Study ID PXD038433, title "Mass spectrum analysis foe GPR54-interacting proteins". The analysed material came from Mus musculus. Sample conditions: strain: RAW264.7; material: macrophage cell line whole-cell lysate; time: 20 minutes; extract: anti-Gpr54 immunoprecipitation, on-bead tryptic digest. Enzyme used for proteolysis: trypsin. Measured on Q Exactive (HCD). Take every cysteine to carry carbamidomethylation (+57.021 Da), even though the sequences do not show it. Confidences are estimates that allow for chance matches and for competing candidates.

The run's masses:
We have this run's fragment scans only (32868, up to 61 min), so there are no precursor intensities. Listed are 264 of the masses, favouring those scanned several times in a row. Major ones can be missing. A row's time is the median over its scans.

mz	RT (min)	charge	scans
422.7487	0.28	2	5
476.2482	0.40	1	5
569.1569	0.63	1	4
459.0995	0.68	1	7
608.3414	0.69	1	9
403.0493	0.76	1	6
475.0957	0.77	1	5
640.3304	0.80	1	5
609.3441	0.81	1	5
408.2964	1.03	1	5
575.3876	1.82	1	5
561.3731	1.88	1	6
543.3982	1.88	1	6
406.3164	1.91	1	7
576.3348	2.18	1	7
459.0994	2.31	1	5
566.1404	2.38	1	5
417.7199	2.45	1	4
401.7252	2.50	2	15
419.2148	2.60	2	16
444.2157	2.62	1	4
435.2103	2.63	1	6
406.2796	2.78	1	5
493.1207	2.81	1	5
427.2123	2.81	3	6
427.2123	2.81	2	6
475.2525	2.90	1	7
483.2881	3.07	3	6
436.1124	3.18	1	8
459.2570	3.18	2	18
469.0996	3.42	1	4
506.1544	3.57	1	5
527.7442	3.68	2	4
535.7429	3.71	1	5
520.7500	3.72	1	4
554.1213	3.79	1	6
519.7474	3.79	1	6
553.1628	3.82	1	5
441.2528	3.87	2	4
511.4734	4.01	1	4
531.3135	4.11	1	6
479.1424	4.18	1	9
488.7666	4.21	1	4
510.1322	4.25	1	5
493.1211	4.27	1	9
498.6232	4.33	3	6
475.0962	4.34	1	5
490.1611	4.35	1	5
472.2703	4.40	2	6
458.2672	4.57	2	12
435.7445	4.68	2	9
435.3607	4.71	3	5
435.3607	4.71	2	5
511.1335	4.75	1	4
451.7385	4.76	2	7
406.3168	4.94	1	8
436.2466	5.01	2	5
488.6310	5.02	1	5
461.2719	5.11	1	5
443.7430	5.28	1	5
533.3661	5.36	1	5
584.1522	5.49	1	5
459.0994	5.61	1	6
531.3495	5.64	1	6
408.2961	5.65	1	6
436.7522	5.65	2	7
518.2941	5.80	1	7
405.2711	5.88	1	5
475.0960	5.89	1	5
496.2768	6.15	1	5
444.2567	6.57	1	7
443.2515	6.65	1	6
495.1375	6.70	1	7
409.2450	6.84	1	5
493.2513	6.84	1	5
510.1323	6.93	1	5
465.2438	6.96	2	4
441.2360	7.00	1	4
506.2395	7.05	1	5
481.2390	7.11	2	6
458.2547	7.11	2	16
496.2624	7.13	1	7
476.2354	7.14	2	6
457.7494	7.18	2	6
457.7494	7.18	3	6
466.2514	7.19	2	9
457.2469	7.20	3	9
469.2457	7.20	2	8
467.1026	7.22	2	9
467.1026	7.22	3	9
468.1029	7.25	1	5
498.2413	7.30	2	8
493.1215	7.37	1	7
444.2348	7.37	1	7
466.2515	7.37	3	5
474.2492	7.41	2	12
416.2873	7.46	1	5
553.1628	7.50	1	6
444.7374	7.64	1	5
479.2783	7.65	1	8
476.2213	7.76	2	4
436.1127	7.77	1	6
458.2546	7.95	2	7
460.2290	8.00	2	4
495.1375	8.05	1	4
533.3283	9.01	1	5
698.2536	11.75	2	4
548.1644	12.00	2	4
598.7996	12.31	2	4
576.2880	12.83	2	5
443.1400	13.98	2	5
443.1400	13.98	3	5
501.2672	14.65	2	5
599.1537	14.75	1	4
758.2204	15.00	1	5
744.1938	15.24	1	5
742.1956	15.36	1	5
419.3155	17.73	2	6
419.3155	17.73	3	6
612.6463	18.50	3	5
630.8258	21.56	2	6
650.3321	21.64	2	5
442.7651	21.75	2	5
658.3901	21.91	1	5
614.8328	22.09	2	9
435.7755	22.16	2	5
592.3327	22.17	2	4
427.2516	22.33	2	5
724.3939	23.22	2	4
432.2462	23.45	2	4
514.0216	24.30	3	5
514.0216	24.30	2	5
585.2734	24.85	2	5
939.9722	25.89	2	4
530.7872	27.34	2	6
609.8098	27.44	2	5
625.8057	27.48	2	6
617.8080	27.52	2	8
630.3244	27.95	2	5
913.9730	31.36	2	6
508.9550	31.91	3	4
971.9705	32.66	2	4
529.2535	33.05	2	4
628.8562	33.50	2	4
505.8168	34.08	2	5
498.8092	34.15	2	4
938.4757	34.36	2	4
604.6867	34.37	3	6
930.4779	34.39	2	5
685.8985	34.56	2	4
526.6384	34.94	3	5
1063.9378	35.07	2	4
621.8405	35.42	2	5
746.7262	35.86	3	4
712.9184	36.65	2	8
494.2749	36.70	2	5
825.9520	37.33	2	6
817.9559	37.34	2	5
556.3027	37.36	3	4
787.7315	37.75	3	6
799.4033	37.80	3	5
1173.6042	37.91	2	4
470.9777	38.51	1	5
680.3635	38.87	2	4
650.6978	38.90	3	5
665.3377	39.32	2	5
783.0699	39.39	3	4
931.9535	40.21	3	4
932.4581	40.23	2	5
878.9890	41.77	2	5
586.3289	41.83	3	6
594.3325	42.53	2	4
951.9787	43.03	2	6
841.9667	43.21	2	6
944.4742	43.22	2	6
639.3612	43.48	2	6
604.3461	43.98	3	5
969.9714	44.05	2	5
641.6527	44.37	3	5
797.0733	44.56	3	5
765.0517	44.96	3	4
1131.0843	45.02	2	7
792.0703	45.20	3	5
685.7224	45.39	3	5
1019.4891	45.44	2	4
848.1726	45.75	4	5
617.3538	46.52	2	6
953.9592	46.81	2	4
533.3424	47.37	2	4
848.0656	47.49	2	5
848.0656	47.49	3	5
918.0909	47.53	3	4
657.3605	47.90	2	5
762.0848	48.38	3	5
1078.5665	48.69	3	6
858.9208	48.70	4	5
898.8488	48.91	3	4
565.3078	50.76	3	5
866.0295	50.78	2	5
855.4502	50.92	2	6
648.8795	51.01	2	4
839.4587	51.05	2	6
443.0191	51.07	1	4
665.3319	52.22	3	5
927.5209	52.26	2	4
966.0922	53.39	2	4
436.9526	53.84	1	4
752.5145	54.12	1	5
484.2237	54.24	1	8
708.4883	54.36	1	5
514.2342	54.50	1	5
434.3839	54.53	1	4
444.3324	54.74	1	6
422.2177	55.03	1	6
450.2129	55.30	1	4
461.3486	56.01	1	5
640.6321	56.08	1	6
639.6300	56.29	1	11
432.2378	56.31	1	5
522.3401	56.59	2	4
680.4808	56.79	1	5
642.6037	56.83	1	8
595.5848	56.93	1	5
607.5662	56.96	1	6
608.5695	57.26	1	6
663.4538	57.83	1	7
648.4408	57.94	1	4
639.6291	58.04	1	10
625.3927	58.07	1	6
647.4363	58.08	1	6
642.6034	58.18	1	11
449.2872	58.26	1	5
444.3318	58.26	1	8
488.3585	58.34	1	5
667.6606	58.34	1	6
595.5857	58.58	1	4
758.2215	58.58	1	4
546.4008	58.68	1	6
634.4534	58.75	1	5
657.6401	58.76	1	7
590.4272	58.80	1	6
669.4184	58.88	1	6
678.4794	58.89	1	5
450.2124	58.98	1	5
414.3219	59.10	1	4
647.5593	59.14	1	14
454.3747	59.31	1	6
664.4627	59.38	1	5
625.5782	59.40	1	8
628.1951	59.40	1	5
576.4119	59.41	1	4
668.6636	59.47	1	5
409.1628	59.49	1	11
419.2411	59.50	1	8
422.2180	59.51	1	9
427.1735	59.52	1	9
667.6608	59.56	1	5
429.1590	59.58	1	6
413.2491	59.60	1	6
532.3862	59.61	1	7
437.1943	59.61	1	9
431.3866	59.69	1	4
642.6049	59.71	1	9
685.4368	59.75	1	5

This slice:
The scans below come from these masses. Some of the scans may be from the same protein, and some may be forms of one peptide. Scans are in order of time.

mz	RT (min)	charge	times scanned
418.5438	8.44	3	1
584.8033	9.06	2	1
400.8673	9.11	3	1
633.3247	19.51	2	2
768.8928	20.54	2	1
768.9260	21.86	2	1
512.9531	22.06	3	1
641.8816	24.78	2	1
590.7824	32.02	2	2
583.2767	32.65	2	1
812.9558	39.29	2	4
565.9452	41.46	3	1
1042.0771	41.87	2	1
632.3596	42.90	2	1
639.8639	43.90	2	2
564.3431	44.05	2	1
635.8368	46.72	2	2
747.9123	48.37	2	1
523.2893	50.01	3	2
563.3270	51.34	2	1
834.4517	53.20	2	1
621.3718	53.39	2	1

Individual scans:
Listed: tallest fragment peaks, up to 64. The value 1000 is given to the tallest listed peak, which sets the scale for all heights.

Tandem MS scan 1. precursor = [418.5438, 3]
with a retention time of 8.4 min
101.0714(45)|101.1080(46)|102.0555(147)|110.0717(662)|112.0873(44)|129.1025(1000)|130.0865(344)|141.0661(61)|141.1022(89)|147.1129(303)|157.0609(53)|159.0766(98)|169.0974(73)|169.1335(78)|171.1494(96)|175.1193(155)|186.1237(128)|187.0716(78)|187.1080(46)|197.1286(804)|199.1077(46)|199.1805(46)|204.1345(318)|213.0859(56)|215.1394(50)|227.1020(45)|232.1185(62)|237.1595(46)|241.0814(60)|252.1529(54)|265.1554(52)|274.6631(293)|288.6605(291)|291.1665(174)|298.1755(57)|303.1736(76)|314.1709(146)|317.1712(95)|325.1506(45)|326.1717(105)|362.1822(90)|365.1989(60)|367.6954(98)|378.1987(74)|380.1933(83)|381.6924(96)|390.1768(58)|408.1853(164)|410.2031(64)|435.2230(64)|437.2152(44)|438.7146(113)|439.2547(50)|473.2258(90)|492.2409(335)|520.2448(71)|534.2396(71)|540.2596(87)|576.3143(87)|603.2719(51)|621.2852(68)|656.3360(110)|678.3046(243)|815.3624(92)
Assigned peaks: 175.1193 [y1], 325.1506 [y5++], 381.6924 [y6++], 438.7146 [y7++], 520.2448 [y8++], 215.1394 [b2], 378.1987 [b3], 492.2409 [b4], 197.1286 [b2-H2O], 102.0555 [immonium E], 112.0873 [immonium R-NH3]
Peptide: TIYNLVDMER
Assignment confidence: high
Source protein: Integrator complex subunit 13 (IntS13, Q8QZV7)

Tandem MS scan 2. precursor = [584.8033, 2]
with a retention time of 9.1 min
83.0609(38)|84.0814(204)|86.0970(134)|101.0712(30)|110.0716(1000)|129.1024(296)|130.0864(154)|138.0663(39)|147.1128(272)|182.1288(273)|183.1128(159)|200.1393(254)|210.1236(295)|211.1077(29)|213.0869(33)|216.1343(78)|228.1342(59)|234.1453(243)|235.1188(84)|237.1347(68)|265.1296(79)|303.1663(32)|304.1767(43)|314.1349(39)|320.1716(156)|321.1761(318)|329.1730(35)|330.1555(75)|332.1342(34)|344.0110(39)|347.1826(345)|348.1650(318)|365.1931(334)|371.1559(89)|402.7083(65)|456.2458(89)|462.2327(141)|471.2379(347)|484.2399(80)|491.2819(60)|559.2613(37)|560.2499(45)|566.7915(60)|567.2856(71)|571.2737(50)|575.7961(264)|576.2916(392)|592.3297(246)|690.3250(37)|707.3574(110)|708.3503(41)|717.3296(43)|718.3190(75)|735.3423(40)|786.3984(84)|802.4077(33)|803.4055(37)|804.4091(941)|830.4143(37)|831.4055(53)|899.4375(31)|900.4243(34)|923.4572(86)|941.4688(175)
Assigned peaks: 147.1128 [y1], 234.1453 [y2], 321.1761 [y3], 491.2819 [y5], 592.3297 [y6], 707.3574 [y7], 804.4091 [y8], 402.7083 [y8++], 941.4688 [y9], 471.2379 [y9++], 228.1342 [b2], 365.1931 [b3], 735.3423 [b7], 129.1024 [y1-H2O], 130.0864 [y1-NH3], 216.1343 [y2-H2O], 303.1663 [y3-H2O], 690.3250 [y7-NH3], 786.3984 [y8-H2O], 923.4572 [y9-H2O], 462.2327 [y9-H2O++], 210.1236 [b2-H2O], 211.1077 [b2-NH3], 347.1826 [b3-H2O], 348.1650 [b3-NH3], 559.2613 [b5-H2O], 560.2499 [b5-NH3], 717.3296 [b7-H2O], 718.3190 [b7-NH3], 830.4143 [b8-H2O], 831.4055 [b8-NH3], 101.0712 [a1], 200.1393 [a2], 575.7961 [precursor-H2O++], 576.2916 [precursor-NH3++], 213.0869 [internal PD], 235.1188 [internal HP], 237.1347 [internal VH], 314.1349 [internal PDT], 371.1559 [internal PDTG], 484.2399 [internal PDTGI], 571.2737 [internal PDTGIS], 84.0814 [immonium K-NH3], 86.0970 [immonium L/I], 110.0716 [immonium H]
Peptide: QVHPDTGISSK
Assignment confidence: very high
Source protein: Histone H2B type 1-C/E/G (H2bc4, Q6ZWY9) (or a close relative)

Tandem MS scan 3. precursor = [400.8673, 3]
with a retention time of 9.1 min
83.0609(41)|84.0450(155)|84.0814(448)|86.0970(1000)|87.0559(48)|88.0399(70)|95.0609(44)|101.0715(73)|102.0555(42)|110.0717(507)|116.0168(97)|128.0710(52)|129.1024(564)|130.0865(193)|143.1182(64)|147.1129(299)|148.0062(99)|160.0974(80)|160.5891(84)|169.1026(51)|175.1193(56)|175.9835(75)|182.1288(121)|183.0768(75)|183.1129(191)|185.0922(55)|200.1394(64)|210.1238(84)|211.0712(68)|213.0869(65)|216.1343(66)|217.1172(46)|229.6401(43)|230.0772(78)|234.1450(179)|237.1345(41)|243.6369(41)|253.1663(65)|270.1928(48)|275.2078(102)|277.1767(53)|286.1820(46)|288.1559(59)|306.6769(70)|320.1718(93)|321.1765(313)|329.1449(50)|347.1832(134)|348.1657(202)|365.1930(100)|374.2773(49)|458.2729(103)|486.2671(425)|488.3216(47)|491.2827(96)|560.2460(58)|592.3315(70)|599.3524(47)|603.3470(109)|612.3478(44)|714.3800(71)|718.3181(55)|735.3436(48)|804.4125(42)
Assigned peaks: 147.1129 [y1], 234.1450 [y2], 321.1765 [y3], 491.2827 [y5], 592.3315 [y6], 804.4125 [y8], 129.1024 [y1-H2O], 130.0865 [y1-NH3], 216.1343 [y2-H2O], 217.1172 [y2-NH3], 288.1559 [y6-NH3++], 101.0715 [a1], 84.0450 [immonium Q-NH3], 84.0814 [immonium K-NH3], 86.0970 [immonium L/I], 88.0399 [immonium D], 110.0717 [immonium H]
Peptide: QMHPDTGISSK
Assignment confidence: high
Source protein: a variant or close relative of Histone H2B type 1-C/E/G (H2bc4, Q6ZWY9)
Likely interfering peptide: LRSEIDNVKK, charge 3, m/z 401.24; its peaks: 270.1928 [b2], 275.2078 [y2], 374.2773 [y3], 486.2671 [b4], 488.3216 [y4], 599.3524 [b5], 603.3470 [y5], 714.3800 [b6]

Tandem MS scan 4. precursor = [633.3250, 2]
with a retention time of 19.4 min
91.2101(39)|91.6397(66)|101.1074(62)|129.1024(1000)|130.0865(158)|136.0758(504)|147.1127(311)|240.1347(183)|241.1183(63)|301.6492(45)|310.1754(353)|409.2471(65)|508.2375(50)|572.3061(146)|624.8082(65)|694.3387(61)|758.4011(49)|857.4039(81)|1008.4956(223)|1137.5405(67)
Assigned peaks: 147.1127 [y1], 310.1754 [y2], 409.2471 [y3], 572.3061 [y4], 758.4011 [y6], 1008.4956 [y8], 1137.5405 [y9], 508.2375 [b4], 694.3387 [b6], 857.4039 [b7], 129.1024 [y1-H2O], 130.0865 [y1-NH3], 240.1347 [b2-H2O], 241.1183 [b2-NH3], 101.1074 [a1], 624.8082 [precursor-NH3++], 136.0758 [immonium Y]
Peptide: KESYSVYVYK
Assignment confidence: very high
Source protein: Histone H2B type 1-C/E/G (H2bc4, Q6ZWY9) (or a close relative)

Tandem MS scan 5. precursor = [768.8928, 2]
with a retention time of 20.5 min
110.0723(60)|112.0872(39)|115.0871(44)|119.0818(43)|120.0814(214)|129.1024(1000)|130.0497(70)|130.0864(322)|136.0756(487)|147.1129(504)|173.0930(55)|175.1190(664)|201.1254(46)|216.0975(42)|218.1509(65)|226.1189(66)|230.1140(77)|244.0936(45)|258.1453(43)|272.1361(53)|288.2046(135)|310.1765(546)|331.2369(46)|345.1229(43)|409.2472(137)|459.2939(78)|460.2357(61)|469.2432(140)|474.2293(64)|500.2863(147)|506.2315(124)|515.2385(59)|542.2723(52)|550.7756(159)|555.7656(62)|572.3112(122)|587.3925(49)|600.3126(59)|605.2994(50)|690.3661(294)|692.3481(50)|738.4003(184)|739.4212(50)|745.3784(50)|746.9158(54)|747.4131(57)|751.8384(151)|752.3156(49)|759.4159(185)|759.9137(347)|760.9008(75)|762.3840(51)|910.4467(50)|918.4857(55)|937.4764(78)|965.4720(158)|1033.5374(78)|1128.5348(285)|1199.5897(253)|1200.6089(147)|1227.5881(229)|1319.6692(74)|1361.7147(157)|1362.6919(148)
Assigned peaks: 147.1129 [y1], 310.1765 [y2], 409.2472 [y3], 572.3112 [y4], 272.1361 [b2], 965.4720 [b8], 1128.5348 [b9], 129.1024 [y1-H2O], 130.0864 [y1-NH3], 474.2293 [b8-H2O++], 555.7656 [b9-H2O++], 605.2994 [b10-H2O++], 937.4764 [a8], 112.0872 [immonium R-NH3], 136.0756 [immonium Y]
Peptide: [+27.9949]-SRKESYSVYVYK
Assignment confidence: very low
Competing matches: SRK[+27.9949]ESYSVYVYK (very low)
Source protein: Histone H2B type 1-C/E/G (H2bc4, Q6ZWY9) (or a close relative), if the peptide is right

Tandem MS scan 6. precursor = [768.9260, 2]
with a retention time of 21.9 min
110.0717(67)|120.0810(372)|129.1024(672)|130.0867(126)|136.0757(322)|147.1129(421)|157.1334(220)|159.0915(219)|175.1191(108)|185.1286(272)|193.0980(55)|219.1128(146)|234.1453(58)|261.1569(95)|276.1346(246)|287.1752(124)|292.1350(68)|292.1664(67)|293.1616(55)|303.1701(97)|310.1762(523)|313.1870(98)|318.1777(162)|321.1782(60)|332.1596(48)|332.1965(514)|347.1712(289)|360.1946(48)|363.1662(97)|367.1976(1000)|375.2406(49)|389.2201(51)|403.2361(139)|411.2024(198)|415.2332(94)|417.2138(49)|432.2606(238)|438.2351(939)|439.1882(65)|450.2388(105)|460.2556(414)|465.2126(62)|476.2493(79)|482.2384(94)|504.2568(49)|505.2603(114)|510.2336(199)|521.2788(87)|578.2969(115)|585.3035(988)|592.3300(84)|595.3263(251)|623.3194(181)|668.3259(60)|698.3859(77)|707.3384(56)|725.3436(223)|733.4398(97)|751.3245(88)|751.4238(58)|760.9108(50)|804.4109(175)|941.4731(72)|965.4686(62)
Assigned peaks: 147.1129 [y1], 234.1453 [y2], 321.1782 [y3], 592.3300 [y6], 804.4109 [y8], 941.4731 [y9], 733.4398 [b6], 129.1024 [y1-H2O], 130.0867 [y1-NH3], 303.1701 [y3-H2O], 110.0717 [immonium H]
Peptide: [+27.9949]-VLKQVHPDTGISSK
Assignment confidence: very low
Source protein: Histone H2B type 1-C/E/G (H2bc4, Q6ZWY9) (or a close relative), if the peptide is right

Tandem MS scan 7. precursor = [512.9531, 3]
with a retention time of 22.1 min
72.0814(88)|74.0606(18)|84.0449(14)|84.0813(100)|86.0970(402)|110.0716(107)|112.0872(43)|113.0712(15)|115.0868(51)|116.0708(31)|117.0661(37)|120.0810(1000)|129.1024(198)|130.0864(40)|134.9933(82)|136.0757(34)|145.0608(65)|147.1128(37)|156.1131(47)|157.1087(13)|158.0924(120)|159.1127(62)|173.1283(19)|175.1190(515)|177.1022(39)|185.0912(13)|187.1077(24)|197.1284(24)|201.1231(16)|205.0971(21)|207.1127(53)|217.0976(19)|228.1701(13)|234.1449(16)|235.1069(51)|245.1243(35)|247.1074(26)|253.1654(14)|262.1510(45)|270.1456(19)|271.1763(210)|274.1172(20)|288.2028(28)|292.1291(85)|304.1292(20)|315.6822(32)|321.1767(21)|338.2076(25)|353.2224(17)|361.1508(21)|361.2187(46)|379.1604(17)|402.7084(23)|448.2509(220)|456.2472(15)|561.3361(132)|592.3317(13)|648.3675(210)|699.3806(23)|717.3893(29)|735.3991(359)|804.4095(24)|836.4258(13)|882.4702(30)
Assigned peaks: 147.1128 [y1], 74.0606 [y1++], 234.1449 [y2], 321.1767 [y3], 592.3317 [y6], 804.4095 [y8], 402.7084 [y8++], 129.1024 [y1-H2O], 130.0864 [y1-NH3], 72.0814 [immonium V], 84.0449 [immonium Q-NH3], 84.0813 [immonium K-NH3], 86.0970 [immonium L/I], 110.0716 [immonium H]
Peptide: [+27.9949]-VLKQVHPDTGISSK
Assignment confidence: very low
Source protein: Histone H2B type 1-C/E/G (H2bc4, Q6ZWY9) (or a close relative), if the peptide is right

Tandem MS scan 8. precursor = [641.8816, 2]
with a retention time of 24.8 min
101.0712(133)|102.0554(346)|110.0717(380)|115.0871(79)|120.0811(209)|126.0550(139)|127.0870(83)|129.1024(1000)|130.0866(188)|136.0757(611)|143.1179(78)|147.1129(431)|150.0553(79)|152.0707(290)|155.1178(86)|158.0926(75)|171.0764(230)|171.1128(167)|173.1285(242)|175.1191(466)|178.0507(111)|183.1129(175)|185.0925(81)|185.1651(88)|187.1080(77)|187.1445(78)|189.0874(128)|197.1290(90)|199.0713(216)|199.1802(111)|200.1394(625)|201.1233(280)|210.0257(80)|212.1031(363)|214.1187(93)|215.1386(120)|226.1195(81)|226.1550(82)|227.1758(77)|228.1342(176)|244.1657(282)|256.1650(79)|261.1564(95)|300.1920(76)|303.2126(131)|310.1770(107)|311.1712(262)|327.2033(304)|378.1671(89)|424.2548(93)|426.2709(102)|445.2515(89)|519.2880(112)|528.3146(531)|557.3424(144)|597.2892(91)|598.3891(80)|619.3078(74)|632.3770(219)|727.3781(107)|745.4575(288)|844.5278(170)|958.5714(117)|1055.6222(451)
Assigned peaks: 175.1191 [y1], 303.2126 [y2], 519.2880 [y4], 632.3770 [y5], 745.4575 [y6], 844.5278 [y7], 958.5714 [y8], 1055.6222 [y9], 528.3146 [y9++], 228.1342 [b2], 158.0926 [y1-NH3], 200.1394 [a2], 311.1712 [internal PNV], 327.2033 [internal NVI], 424.2548 [internal LPNV], 102.0554 [immonium E]
Peptide: NLPNVIISEKR
Assignment confidence: very high
Source protein: U3 small nucleolar RNA-associated protein 14 homolog A (Utp14a, Q640M1) (or a close relative)

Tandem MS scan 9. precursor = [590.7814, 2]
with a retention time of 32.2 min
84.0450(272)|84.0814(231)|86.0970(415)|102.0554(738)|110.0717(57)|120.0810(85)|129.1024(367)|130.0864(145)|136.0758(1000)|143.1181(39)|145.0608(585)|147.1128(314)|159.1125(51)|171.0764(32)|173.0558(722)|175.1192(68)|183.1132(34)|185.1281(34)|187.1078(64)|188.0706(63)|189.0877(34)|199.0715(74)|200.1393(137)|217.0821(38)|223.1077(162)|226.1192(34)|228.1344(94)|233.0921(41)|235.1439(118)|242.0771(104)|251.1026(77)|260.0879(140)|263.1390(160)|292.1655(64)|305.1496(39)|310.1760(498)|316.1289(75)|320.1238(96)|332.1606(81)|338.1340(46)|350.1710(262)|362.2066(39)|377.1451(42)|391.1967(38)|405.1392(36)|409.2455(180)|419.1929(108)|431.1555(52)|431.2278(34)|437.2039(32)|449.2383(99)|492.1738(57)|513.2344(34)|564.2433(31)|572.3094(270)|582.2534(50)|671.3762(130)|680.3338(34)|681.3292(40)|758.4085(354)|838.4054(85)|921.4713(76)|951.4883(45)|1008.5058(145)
Compared with scan 4, the neutral mass is about 85.09 Da lighter. Shared peaks include scan 4's y1, y2, y3, y4, y6 and y8.
Assigned peaks: 147.1128 [y1], 310.1760 [y2], 409.2455 [y3], 572.3094 [y4], 671.3762 [y5], 758.4085 [y6], 921.4713 [y7], 1008.5058 [y8], 173.0558 [b1], 260.0879 [b2], 129.1024 [y1-H2O], 130.0864 [y1-NH3], 292.1655 [y2-H2O], 242.0771 [b2-H2O], 405.1392 [b3-H2O], 492.1738 [b4-H2O], 145.0608 [a1], 159.1125 [internal SV-CO], 187.1078 [internal SV], 223.1077 [internal SY-CO], 233.0921 [internal SY-H2O], 235.1439 [internal VY-CO], 251.1026 [internal SY], 263.1390 [internal VY], 320.1238 [internal SYS-H2O], 332.1606 [internal YSV-H2O], 338.1340 [internal SYS], 350.1710 [internal YSV], 362.2066 [internal VYV], 437.2039 [internal SYSV], 449.2383 [internal SVYV], 513.2344 [internal YSVY], 84.0450 [immonium E-H2O], 84.0814 [immonium K-NH3], 102.0554 [immonium E], 136.0758 [immonium Y]
Peptide: [+43.0058]-ESYSVYVYK
Assignment confidence: high
Source protein: Histone H2B type 1-C/E/G (H2bc4, Q6ZWY9) (or a close relative)

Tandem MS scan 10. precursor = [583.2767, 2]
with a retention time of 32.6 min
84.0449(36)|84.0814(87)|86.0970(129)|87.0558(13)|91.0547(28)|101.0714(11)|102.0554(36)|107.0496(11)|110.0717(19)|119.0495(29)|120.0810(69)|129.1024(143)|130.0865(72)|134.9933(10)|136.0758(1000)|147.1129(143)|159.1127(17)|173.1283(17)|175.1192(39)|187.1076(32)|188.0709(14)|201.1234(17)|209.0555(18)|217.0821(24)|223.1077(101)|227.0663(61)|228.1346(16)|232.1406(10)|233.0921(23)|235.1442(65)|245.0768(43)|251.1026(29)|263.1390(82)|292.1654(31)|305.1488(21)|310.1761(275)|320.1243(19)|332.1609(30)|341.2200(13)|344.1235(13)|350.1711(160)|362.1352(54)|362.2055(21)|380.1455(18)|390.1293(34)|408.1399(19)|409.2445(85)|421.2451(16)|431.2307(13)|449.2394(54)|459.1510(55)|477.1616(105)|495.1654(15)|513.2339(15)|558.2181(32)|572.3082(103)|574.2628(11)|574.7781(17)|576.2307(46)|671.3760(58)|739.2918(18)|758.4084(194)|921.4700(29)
Against scan 9, the neutral mass is about 15.01 Da lighter. The peaks in common include scan 9's y1, y2, y3, y4, y5, y6 and y7. Shifted by that mass: scan 9's b2 to 245.0768.
Assigned peaks: 147.1129 [y1], 310.1761 [y2], 409.2445 [y3], 572.3082 [y4], 671.3760 [y5], 758.4084 [y6], 921.4700 [y7], 245.0768 [b2], 408.1399 [b3], 129.1024 [y1-H2O], 130.0865 [y1-NH3], 292.1654 [y2-H2O], 227.0663 [b2-H2O], 390.1293 [b3-H2O], 477.1616 [b4-H2O], 576.2307 [b5-H2O], 739.2918 [b6-H2O], 217.0821 [a2], 380.1455 [a3], 159.1127 [internal SV-CO], 187.1076 [internal SV], 223.1077 [internal SY-CO], 233.0921 [internal SY-H2O], 235.1442 [internal VY-CO], 251.1026 [internal SY], 263.1390 [internal VY], 332.1609 [internal YSV-H2O], 350.1711 [internal YSV], 362.2055 [internal VYV], 449.2394 [internal SVYV], 513.2339 [internal YSVY], 84.0449 [immonium E-H2O], 84.0814 [immonium K-NH3], 102.0554 [immonium E], 136.0758 [immonium Y]
Peptide: [+27.9949]-ESYSVYVYK
Assignment confidence: high
Competing matches: ES[+27.9949]YSVYVYK (very low)
Source protein: Histone H2B type 1-C/E/G (H2bc4, Q6ZWY9) (or a close relative)

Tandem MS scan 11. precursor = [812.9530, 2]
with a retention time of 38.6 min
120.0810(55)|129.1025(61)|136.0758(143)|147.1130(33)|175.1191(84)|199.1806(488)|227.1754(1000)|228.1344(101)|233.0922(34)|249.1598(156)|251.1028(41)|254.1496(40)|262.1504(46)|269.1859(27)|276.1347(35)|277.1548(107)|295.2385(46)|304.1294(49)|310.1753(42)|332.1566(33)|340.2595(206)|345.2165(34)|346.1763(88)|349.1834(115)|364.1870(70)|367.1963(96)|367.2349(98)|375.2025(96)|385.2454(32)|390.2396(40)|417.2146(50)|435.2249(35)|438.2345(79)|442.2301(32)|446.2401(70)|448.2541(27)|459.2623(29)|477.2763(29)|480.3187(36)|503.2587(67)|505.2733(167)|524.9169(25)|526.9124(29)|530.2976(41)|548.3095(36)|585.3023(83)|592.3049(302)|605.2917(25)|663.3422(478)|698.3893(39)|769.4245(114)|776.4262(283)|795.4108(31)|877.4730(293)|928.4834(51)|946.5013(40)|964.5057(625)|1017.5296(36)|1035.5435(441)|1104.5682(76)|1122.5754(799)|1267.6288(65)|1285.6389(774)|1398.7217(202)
Assigned peaks: 175.1191 [y1], 262.1504 [y2], 349.1834 [y3], 448.2541 [y4], 505.2733 [y5], 592.3049 [y6], 663.3422 [y7], 776.4262 [y8], 877.4730 [y9], 964.5057 [y10], 1035.5435 [y11], 1122.5754 [y12], 1285.6389 [y13], 1398.7217 [y14], 227.1754 [b2], 340.2595 [b3], 332.1566 [y3-NH3], 946.5013 [y10-H2O], 1017.5296 [y11-H2O], 1104.5682 [y12-H2O], 1267.6288 [y13-H2O], 199.1806 [a2], 233.0922 [internal YS-H2O], 249.1598 [internal IY-CO], 251.1028 [internal YS], 277.1548 [internal IY], 346.1763 [internal IYS-H2O], 364.1870 [internal IYS], 390.2396 [internal LIY], 435.2249 [internal IYSA], 136.0758 [immonium Y]
Peptide: LLIYSASTLASGVSSR
Assignment confidence: very high

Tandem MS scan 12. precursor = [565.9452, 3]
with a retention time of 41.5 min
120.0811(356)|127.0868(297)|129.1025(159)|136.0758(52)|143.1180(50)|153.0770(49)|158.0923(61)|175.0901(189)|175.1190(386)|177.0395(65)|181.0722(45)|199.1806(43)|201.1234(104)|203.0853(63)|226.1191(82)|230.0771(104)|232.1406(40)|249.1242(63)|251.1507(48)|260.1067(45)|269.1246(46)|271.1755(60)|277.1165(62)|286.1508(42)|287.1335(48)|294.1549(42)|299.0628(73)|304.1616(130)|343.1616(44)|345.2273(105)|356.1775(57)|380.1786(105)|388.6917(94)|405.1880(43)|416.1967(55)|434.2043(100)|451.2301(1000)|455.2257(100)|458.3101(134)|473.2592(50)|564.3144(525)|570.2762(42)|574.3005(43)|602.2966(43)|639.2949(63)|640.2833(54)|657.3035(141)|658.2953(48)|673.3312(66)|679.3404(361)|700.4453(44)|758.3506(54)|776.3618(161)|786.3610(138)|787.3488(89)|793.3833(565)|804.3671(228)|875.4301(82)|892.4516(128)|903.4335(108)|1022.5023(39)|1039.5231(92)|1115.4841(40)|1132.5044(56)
Assigned peaks: 175.1190 [y1], 304.1616 [y2], 451.2301 [y3], 226.1191 [y3++], 564.3144 [y4], 679.3404 [y5], 793.3833 [y6], 892.4516 [y7], 1039.5231 [y8], 570.2762 [b6], 657.3035 [b7], 804.3671 [b8], 903.4335 [b9], 1132.5044 [b11], 158.0923 [y1-NH3], 286.1508 [y2-H2O], 287.1335 [y2-NH3], 434.2043 [y3-NH3], 776.3618 [y6-NH3], 875.4301 [y7-NH3], 1022.5023 [y8-NH3], 639.2949 [b7-H2O], 786.3610 [b8-H2O], 787.3488 [b8-NH3], 1115.4841 [b11-NH3], 127.0868 [a2], 230.0771 [internal ND], 249.1242 [internal FE-CO], 277.1165 [internal FE], 343.1616 [internal NDI], 416.1967 [internal GIMN], 120.0811 [immonium F]
Peptide: AT[-18.0106]GIMNSFVNDIFER
Assignment confidence: moderate
Competing matches: ATGIMNS[-18.0106]FVNDIFER (very low)
Source protein: a variant or close relative of Histone H2B type 1-C/E/G (H2bc4, Q6ZWY9), if the peptide is right

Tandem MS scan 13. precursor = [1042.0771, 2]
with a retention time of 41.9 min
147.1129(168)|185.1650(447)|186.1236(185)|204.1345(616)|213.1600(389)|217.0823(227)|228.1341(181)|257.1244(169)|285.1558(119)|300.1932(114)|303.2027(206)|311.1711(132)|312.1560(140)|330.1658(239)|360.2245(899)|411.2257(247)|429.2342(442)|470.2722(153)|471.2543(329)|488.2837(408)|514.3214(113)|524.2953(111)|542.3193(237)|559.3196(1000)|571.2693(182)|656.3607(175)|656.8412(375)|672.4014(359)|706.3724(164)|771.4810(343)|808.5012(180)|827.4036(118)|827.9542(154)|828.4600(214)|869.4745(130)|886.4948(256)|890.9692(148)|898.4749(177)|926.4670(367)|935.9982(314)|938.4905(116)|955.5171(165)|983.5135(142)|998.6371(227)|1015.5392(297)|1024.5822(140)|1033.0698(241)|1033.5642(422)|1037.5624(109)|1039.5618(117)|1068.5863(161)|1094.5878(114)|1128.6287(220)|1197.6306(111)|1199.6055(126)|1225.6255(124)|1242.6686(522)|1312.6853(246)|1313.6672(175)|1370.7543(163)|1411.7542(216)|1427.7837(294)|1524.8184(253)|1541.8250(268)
Assigned peaks: 147.1129 [y1], 204.1345 [y2], 303.2027 [y3], 360.2245 [y4], 488.2837 [y5], 559.3196 [y6], 672.4014 [y7], 771.4810 [y8], 886.4948 [y9], 1015.5392 [y10], 1128.6287 [y11], 1242.6686 [y12], 1370.7543 [y13], 1427.7837 [y14], 1541.8250 [y15], 827.9542 [y16++], 935.9982 [y18++], 213.1600 [b2], 300.1932 [b3], 429.2342 [b4], 542.3193 [b5], 656.3607 [b6], 955.5171 [b9], 1197.6306 [b11], 1312.6853 [b12], 656.8412 [b12++], 1411.7542 [b13], 706.3724 [b13++], 1524.8184 [b14], 890.9692 [b17++], 186.1236 [y2-H2O], 471.2543 [y5-NH3], 869.4745 [y9-NH3], 1225.6255 [y12-NH3], 411.2257 [b4-H2O], 938.4905 [b9-NH3], 185.1650 [a2], 514.3214 [a5], 1033.0698 [precursor-H2O++], 1033.5642 [precursor-NH3++], 217.0823 [internal SE], 228.1341 [internal LN], 257.1244 [internal AQG], 285.1558 [internal LNG], 312.1560 [internal ISE-H2O], 330.1658 [internal ISE], 828.4600 [y16++ 13C]
Peptide: VISELNGKNIEDVIAQGVGK
Assignment confidence: very high
Source protein: Large ribosomal subunit protein P2 (Rplp2, P99027)

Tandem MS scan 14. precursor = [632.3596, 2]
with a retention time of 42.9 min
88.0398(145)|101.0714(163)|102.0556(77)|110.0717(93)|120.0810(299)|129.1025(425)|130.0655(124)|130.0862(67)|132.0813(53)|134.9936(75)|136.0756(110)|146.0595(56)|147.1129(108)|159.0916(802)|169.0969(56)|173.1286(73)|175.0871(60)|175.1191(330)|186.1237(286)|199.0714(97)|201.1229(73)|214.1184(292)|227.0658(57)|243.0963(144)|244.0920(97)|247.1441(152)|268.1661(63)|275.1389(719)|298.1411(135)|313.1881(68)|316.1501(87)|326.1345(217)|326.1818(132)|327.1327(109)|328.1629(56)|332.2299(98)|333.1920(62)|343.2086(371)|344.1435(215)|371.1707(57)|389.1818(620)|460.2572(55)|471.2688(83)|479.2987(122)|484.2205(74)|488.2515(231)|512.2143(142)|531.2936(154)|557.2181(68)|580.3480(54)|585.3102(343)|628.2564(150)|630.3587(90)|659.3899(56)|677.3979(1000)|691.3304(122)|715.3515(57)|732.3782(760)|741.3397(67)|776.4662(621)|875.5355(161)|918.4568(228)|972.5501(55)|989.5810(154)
Assigned peaks: 147.1129 [y1], 332.2299 [y3], 479.2987 [y4], 580.3480 [y5], 677.3979 [y6], 776.4662 [y7], 875.5355 [y8], 989.5810 [y9], 275.1389 [b2], 389.1818 [b3], 488.2515 [b4], 129.1025 [y1-H2O], 130.0862 [y1-NH3], 659.3899 [y6-H2O], 972.5501 [y9-NH3], 371.1707 [b3-H2O], 247.1441 [a2], 460.2572 [a4], 313.1881 [internal VNV], 333.1920 [internal FGK], 531.2936 [internal PTFGK], 120.0810 [immonium F]
Peptide: [+27.9949]-FVNVVPTFGKK
Assignment confidence: moderate
Source protein: Ubiquitin-like FUBI-ribosomal protein eS30 fusion protein (Fau, P62862), if the peptide is right

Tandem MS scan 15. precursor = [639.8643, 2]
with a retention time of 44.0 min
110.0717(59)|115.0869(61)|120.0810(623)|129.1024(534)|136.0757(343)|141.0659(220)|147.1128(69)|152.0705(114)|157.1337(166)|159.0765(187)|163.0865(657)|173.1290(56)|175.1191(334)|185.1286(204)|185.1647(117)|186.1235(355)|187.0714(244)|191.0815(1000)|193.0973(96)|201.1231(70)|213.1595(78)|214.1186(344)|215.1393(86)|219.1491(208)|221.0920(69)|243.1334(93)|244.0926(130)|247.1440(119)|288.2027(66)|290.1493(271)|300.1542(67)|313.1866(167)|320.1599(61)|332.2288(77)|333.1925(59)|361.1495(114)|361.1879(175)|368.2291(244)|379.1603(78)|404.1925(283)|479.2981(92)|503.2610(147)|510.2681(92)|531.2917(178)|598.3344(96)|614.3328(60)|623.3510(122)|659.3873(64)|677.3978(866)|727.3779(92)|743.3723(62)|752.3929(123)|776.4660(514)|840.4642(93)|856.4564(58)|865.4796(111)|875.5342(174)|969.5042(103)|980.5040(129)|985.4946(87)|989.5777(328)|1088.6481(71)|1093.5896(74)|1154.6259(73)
Assigned peaks: 147.1128 [y1], 332.2288 [y3], 479.2981 [y4], 677.3978 [y6], 776.4660 [y7], 875.5342 [y8], 989.5777 [y9], 1088.6481 [y10], 191.0815 [b1], 290.1493 [b2], 404.1925 [b3], 503.2610 [b4], 129.1024 [y1-H2O], 659.3873 [y6-H2O], 163.0865 [a1], 186.1235 [internal GK], 214.1186 [internal VN], 313.1866 [internal VNV], 333.1925 [internal FGK], 531.2917 [internal PTFGK], 120.0810 [immonium F]
Peptide: [+43.0058]-FVNVVPTFGKK
Assignment confidence: high
Source protein: Ubiquitin-like FUBI-ribosomal protein eS30 fusion protein (Fau, P62862)

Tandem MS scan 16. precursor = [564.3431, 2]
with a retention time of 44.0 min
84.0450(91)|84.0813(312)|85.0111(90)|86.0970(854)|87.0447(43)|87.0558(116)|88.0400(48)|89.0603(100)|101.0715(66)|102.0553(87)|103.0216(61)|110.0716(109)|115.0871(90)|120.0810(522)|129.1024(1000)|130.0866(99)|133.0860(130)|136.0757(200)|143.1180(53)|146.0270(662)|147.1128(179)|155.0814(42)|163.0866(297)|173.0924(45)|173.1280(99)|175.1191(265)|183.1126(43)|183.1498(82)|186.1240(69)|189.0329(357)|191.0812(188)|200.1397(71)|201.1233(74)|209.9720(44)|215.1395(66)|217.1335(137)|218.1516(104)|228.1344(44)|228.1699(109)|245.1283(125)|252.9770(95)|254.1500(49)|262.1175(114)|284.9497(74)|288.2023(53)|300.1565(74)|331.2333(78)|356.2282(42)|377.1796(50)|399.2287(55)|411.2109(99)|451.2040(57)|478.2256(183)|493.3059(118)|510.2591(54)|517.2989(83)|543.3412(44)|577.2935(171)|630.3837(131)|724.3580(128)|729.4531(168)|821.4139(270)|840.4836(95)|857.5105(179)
Assigned peaks: 147.1128 [y1], 218.1516 [y2], 331.2333 [y3], 517.2989 [y5], 630.3837 [y6], 729.4531 [y7], 857.5105 [y8], 493.3059 [y9++], 129.1024 [y1-H2O], 130.0866 [y1-NH3], 200.1397 [y2-H2O], 201.1233 [y2-NH3], 356.2282 [y7-H2O++], 840.4836 [y8-NH3], 254.1500 [b2-NH3], 115.0871 [a1], 300.1565 [internal LAD], 84.0450 [immonium Q-NH3], 84.0813 [immonium K-NH3], 86.0970 [immonium L/I], 88.0400 [immonium D], 101.0715 [immonium Q]
Peptide: [+43.0058]-VKQVLADIAK
Assignment confidence: high
Source protein: La-related protein 7 (Larp7, Q05CL8)

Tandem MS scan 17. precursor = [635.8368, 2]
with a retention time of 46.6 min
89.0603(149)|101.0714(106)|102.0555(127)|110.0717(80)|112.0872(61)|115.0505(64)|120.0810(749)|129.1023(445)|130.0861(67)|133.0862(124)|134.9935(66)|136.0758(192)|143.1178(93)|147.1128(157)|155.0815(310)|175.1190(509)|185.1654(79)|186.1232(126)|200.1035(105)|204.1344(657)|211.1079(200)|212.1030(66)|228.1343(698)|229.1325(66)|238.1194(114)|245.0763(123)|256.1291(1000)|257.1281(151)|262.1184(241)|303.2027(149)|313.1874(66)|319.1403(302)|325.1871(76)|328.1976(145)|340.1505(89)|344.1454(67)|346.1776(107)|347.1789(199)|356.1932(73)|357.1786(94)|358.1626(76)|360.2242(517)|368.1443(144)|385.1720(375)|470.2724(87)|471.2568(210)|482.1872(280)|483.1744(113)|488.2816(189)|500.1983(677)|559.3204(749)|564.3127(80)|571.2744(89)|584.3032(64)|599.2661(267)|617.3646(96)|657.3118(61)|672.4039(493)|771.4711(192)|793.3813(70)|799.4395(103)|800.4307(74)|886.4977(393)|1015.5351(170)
Compared with scan 13, the neutral mass is about 812.48 Da lighter. The peaks in common include scan 13's y3, y4, y5, y6, y7, y8, y9 and y10. Shifted by that mass: that scan's b12 to 500.1983 (b4 here), b13 to 599.2661 (b5 here).
Assigned peaks: 147.1128 [y1], 204.1344 [y2], 303.2027 [y3], 360.2242 [y4], 488.2816 [y5], 559.3204 [y6], 672.4039 [y7], 771.4711 [y8], 886.4977 [y9], 1015.5351 [y10], 256.1291 [b2], 385.1720 [b3], 500.1983 [b4], 599.2661 [b5], 129.1023 [y1-H2O], 130.0861 [y1-NH3], 186.1232 [y2-H2O], 471.2568 [y5-NH3], 238.1194 [b2-H2O], 368.1443 [b3-NH3], 482.1872 [b4-H2O], 483.1744 [b4-NH3], 115.0505 [a1], 228.1343 [a2], 357.1786 [a3], 571.2744 [a5], 200.1035 [internal AQ], 245.0763 [internal ED], 313.1874 [internal IAQ], 340.1505 [internal IED-H2O], 344.1454 [internal EDV], 356.1932 [internal AQGV], 358.1626 [internal IED], 101.0714 [immonium Q], 102.0555 [immonium E]
Peptide: [+27.9949]-NIEDVIAQGVGK
Assignment confidence: moderate
Source protein: Large ribosomal subunit protein P2 (Rplp2, P99027), if the peptide is right

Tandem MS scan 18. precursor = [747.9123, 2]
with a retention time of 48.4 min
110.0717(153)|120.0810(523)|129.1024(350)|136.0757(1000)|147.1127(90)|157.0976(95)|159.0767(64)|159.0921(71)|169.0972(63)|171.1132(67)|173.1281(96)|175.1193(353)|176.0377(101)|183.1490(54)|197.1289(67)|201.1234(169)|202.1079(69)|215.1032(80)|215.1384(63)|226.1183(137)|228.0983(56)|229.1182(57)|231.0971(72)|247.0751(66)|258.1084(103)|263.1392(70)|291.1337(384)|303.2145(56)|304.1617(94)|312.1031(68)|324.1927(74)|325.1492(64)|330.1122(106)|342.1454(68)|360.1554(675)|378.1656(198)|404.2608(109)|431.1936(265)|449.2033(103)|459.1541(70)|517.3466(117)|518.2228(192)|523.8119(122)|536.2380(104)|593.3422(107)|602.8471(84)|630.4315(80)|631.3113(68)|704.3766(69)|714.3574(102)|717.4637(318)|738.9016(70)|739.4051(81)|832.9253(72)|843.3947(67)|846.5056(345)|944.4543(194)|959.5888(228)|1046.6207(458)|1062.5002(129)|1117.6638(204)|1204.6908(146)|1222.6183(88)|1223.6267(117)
Assigned peaks: 175.1193 [y1], 303.2145 [y2], 404.2608 [y3], 517.3466 [y4], 630.4315 [y5], 717.4637 [y6], 846.5056 [y7], 959.5888 [y8], 1046.6207 [y9], 523.8119 [y9++], 1117.6638 [y10], 1204.6908 [y11], 602.8471 [y11++], 291.1337 [b2], 378.1656 [b3], 449.2033 [b4], 536.2380 [b5], 360.1554 [b3-H2O], 431.1936 [b4-H2O], 518.2228 [b5-H2O], 631.3113 [b6-H2O], 263.1392 [a2], 738.9016 [precursor-H2O++], 739.4051 [precursor-NH3++], 159.0767 [internal SA], 173.1281 [internal SL-CO], 197.1289 [internal LT-H2O], 201.1234 [internal SL], 215.1384 [internal LT], 136.0757 [immonium Y]
Peptide: [+27.9949]-VYSASLESLLTKR
Assignment confidence: high
Source protein: Myb-binding protein 1A (Mybbp1a, Q7TPV4)

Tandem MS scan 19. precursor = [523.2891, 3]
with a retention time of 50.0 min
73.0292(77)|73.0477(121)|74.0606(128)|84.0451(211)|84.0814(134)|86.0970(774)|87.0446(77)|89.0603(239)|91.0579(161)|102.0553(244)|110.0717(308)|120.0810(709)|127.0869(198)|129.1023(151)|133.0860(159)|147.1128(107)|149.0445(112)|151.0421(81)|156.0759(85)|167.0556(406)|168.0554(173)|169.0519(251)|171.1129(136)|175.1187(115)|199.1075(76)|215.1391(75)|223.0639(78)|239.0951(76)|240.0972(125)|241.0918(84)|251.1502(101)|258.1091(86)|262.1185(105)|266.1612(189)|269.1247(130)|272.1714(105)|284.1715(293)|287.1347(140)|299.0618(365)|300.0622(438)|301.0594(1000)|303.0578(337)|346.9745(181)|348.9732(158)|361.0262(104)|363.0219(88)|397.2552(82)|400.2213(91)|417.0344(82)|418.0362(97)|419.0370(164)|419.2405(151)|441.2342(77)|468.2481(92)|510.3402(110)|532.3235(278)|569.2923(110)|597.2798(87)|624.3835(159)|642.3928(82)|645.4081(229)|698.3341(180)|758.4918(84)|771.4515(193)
Assigned peaks: 147.1128 [y1], 74.0606 [y1++], 284.1715 [y2], 397.2552 [y3], 510.3402 [y4], 624.3835 [y5], 771.4515 [y6], 199.1075 [b2], 441.2342 [b4], 569.2923 [b5], 698.3341 [b6], 129.1023 [y1-H2O], 266.1612 [y2-H2O], 171.1129 [a2], 468.2481 [internal PLEQ], 84.0451 [immonium E-H2O], 84.0814 [immonium K-NH3], 86.0970 [immonium L/I], 102.0553 [immonium E], 110.0717 [immonium H], 120.0810 [immonium F]
Peptide: TPLEQEVFNLLHK
Assignment confidence: very high
Source protein: U3 small nucleolar RNA-associated protein 14 homolog A (Utp14a, Q640M1) (or a close relative)

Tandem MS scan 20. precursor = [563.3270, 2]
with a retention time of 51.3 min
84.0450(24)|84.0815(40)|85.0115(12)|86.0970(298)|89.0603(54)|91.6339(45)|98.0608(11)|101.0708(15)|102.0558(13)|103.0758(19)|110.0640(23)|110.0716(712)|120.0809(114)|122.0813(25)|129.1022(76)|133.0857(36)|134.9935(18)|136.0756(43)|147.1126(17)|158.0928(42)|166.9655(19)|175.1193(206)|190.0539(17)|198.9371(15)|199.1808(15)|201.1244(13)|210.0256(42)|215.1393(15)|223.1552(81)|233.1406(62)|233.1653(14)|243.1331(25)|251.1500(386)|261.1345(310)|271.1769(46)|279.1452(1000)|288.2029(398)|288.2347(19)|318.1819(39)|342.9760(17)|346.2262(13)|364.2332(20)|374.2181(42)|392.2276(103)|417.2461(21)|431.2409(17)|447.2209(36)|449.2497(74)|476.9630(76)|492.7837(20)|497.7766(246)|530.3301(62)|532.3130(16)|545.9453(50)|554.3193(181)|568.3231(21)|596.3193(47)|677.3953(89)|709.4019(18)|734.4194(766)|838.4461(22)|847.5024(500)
Assigned peaks: 175.1193 [y1], 288.2029 [y2], 417.2461 [y3], 530.3301 [y4], 677.3953 [y5], 734.4194 [y6], 847.5024 [y7], 492.7837 [y8++], 279.1452 [b2], 392.2276 [b3], 449.2497 [b4], 596.3193 [b5], 709.4019 [b6], 838.4461 [b7], 158.0928 [y1-NH3], 271.1769 [y2-NH3], 261.1345 [b2-H2O], 374.2181 [b3-H2O], 431.2409 [b4-H2O], 251.1500 [a2], 364.2332 [a3], 568.3231 [a5], 554.3193 [precursor-H2O++], 215.1393 [internal IE-CO], 243.1331 [internal IE], 318.1819 [internal LGF], 447.2209 [internal GFIE], 84.0450 [immonium E-H2O], 86.0970 [immonium L/I], 102.0558 [immonium E], 110.0716 [immonium H], 120.0809 [immonium F]
Peptide: [+27.9949]-LHLGFIEIR
Assignment confidence: high
Source protein: Putative RNA-binding protein Luc7-like 2 (Luc7l2, Q7TNC4)

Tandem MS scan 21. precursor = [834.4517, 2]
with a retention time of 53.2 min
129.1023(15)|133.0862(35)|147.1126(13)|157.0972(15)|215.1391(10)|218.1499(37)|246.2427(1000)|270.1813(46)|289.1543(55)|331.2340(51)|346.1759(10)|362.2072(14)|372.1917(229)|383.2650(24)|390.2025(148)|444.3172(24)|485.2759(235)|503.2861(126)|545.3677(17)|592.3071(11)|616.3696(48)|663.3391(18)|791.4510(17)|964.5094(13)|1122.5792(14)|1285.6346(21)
Assigned peaks: 592.3071 [y6], 663.3391 [y7], 964.5094 [y10], 1122.5792 [y12], 1285.6346 [y13], 157.0972 [b1], 270.1813 [b2], 383.2650 [b3], 129.1023 [a1]
Peptide: [+43.0058]-LLIYSASTLASGVSSR
Assignment confidence: low

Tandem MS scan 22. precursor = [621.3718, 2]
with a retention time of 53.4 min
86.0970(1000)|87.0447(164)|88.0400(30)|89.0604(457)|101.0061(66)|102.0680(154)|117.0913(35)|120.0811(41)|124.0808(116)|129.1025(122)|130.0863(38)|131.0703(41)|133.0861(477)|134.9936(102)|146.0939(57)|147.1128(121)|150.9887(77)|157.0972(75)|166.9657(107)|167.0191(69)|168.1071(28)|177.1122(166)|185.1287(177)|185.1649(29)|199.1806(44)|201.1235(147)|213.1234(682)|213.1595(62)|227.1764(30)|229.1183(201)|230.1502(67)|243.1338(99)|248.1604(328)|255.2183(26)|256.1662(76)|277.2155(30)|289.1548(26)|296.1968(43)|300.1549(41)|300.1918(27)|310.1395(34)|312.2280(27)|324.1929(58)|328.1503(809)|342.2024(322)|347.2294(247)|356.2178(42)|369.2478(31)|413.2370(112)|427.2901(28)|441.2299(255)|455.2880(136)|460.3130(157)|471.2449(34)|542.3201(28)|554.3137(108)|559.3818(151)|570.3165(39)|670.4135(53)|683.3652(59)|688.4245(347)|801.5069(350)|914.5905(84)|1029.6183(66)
Assigned peaks: 147.1128 [y1], 248.1604 [y2], 347.2294 [y3], 460.3130 [y4], 559.3818 [y5], 688.4245 [y6], 801.5069 [y7], 914.5905 [y8], 1029.6183 [y9], 213.1234 [b2], 328.1503 [b3], 441.2299 [b4], 554.3137 [b5], 683.3652 [b6], 129.1025 [y1-H2O], 130.0863 [y1-NH3], 230.1502 [y2-H2O], 670.4135 [y6-H2O], 310.1395 [b3-H2O], 185.1287 [a2], 300.1549 [a3], 413.2370 [a4], 185.1649 [internal VL-CO], 199.1806 [internal LI-CO], 201.1235 [internal VT], 213.1595 [internal VL], 227.1764 [internal LI], 229.1183 [internal LD], 243.1338 [internal IE], 312.2280 [internal VLV], 342.2024 [internal LDL], 356.2178 [internal LIE], 455.2880 [internal LDLI], 471.2449 [internal DLIE], 86.0970 [immonium L/I], 88.0400 [immonium D]
Peptide: [+27.9949]-ALDLIEVLVTK
Assignment confidence: high
Source protein: Myb-binding protein 1A (Mybbp1a, Q7TPV4)

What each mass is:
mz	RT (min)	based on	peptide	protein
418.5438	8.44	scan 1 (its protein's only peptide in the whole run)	TIYNLVDMER	IntS13 (rests on one peptide)
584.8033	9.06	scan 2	QVHPDTGISSK	H2bc4 (or a close relative)
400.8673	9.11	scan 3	QMHPDTGISSK	a variant or close relative of H2bc4
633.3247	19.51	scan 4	KESYSVYVYK	H2bc4 (or a close relative)
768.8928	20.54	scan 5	[+27.9949]-SRKESYSVYVYK (only a guess)	H2bc4 (or a close relative), if the peptide is right
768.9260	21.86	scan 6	[+27.9949]-VLKQVHPDTGISSK (only a guess)	H2bc4 (or a close relative), if the peptide is right
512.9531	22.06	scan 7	[+27.9949]-VLKQVHPDTGISSK (only a guess)	H2bc4 (or a close relative), if the peptide is right
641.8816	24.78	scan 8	NLPNVIISEKR	Utp14a (or a close relative)
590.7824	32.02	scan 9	[+43.0058]-ESYSVYVYK	H2bc4 (or a close relative)
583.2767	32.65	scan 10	[+27.9949]-ESYSVYVYK (site uncertain)	H2bc4 (or a close relative)
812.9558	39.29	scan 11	LLIYSASTLASGVSSR	-
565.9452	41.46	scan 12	AT[-18.0106]GIMNSFVNDIFER (uncertain)	a variant or close relative of H2bc4, if the peptide is right
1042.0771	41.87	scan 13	VISELNGKNIEDVIAQGVGK	Rplp2
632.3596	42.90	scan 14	[+27.9949]-FVNVVPTFGKK (uncertain)	Fau, if the peptide is right
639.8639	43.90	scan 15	[+43.0058]-FVNVVPTFGKK	Fau
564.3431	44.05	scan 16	[+43.0058]-VKQVLADIAK	Larp7
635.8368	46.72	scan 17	[+27.9949]-NIEDVIAQGVGK (uncertain)	Rplp2, if the peptide is right
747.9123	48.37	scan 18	[+27.9949]-VYSASLESLLTKR	Mybbp1a
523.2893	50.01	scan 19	TPLEQEVFNLLHK	Utp14a (or a close relative)
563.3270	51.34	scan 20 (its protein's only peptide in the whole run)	[+27.9949]-LHLGFIEIR	Luc7l2 (rests on one peptide)
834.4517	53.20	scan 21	[+43.0058]-LLIYSASTLASGVSSR (only a guess)	-
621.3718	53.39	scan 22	[+27.9949]-ALDLIEVLVTK	Mybbp1a

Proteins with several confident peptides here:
- Scans 2, 3, 4, 9 and 10: 4 peptides of Histone H2B type 1-C/E/G (H2bc4, Q6ZWY9) or of its close relatives. Scans 5, 6, 7 and 12 may belong here too.
- Scans 8 and 19: 2 peptides of U3 small nucleolar RNA-associated protein 14 homolog A (Utp14a, Q640M1). These scans cover residues 182-194 and 660-670 of its 767 residues. Each could also come from a close relative.
- Scans 18 and 22: 2 peptides of Myb-binding protein 1A (Mybbp1a, Q7TPV4). These scans cover residues 827-837 and 972-984 of its 1344 residues.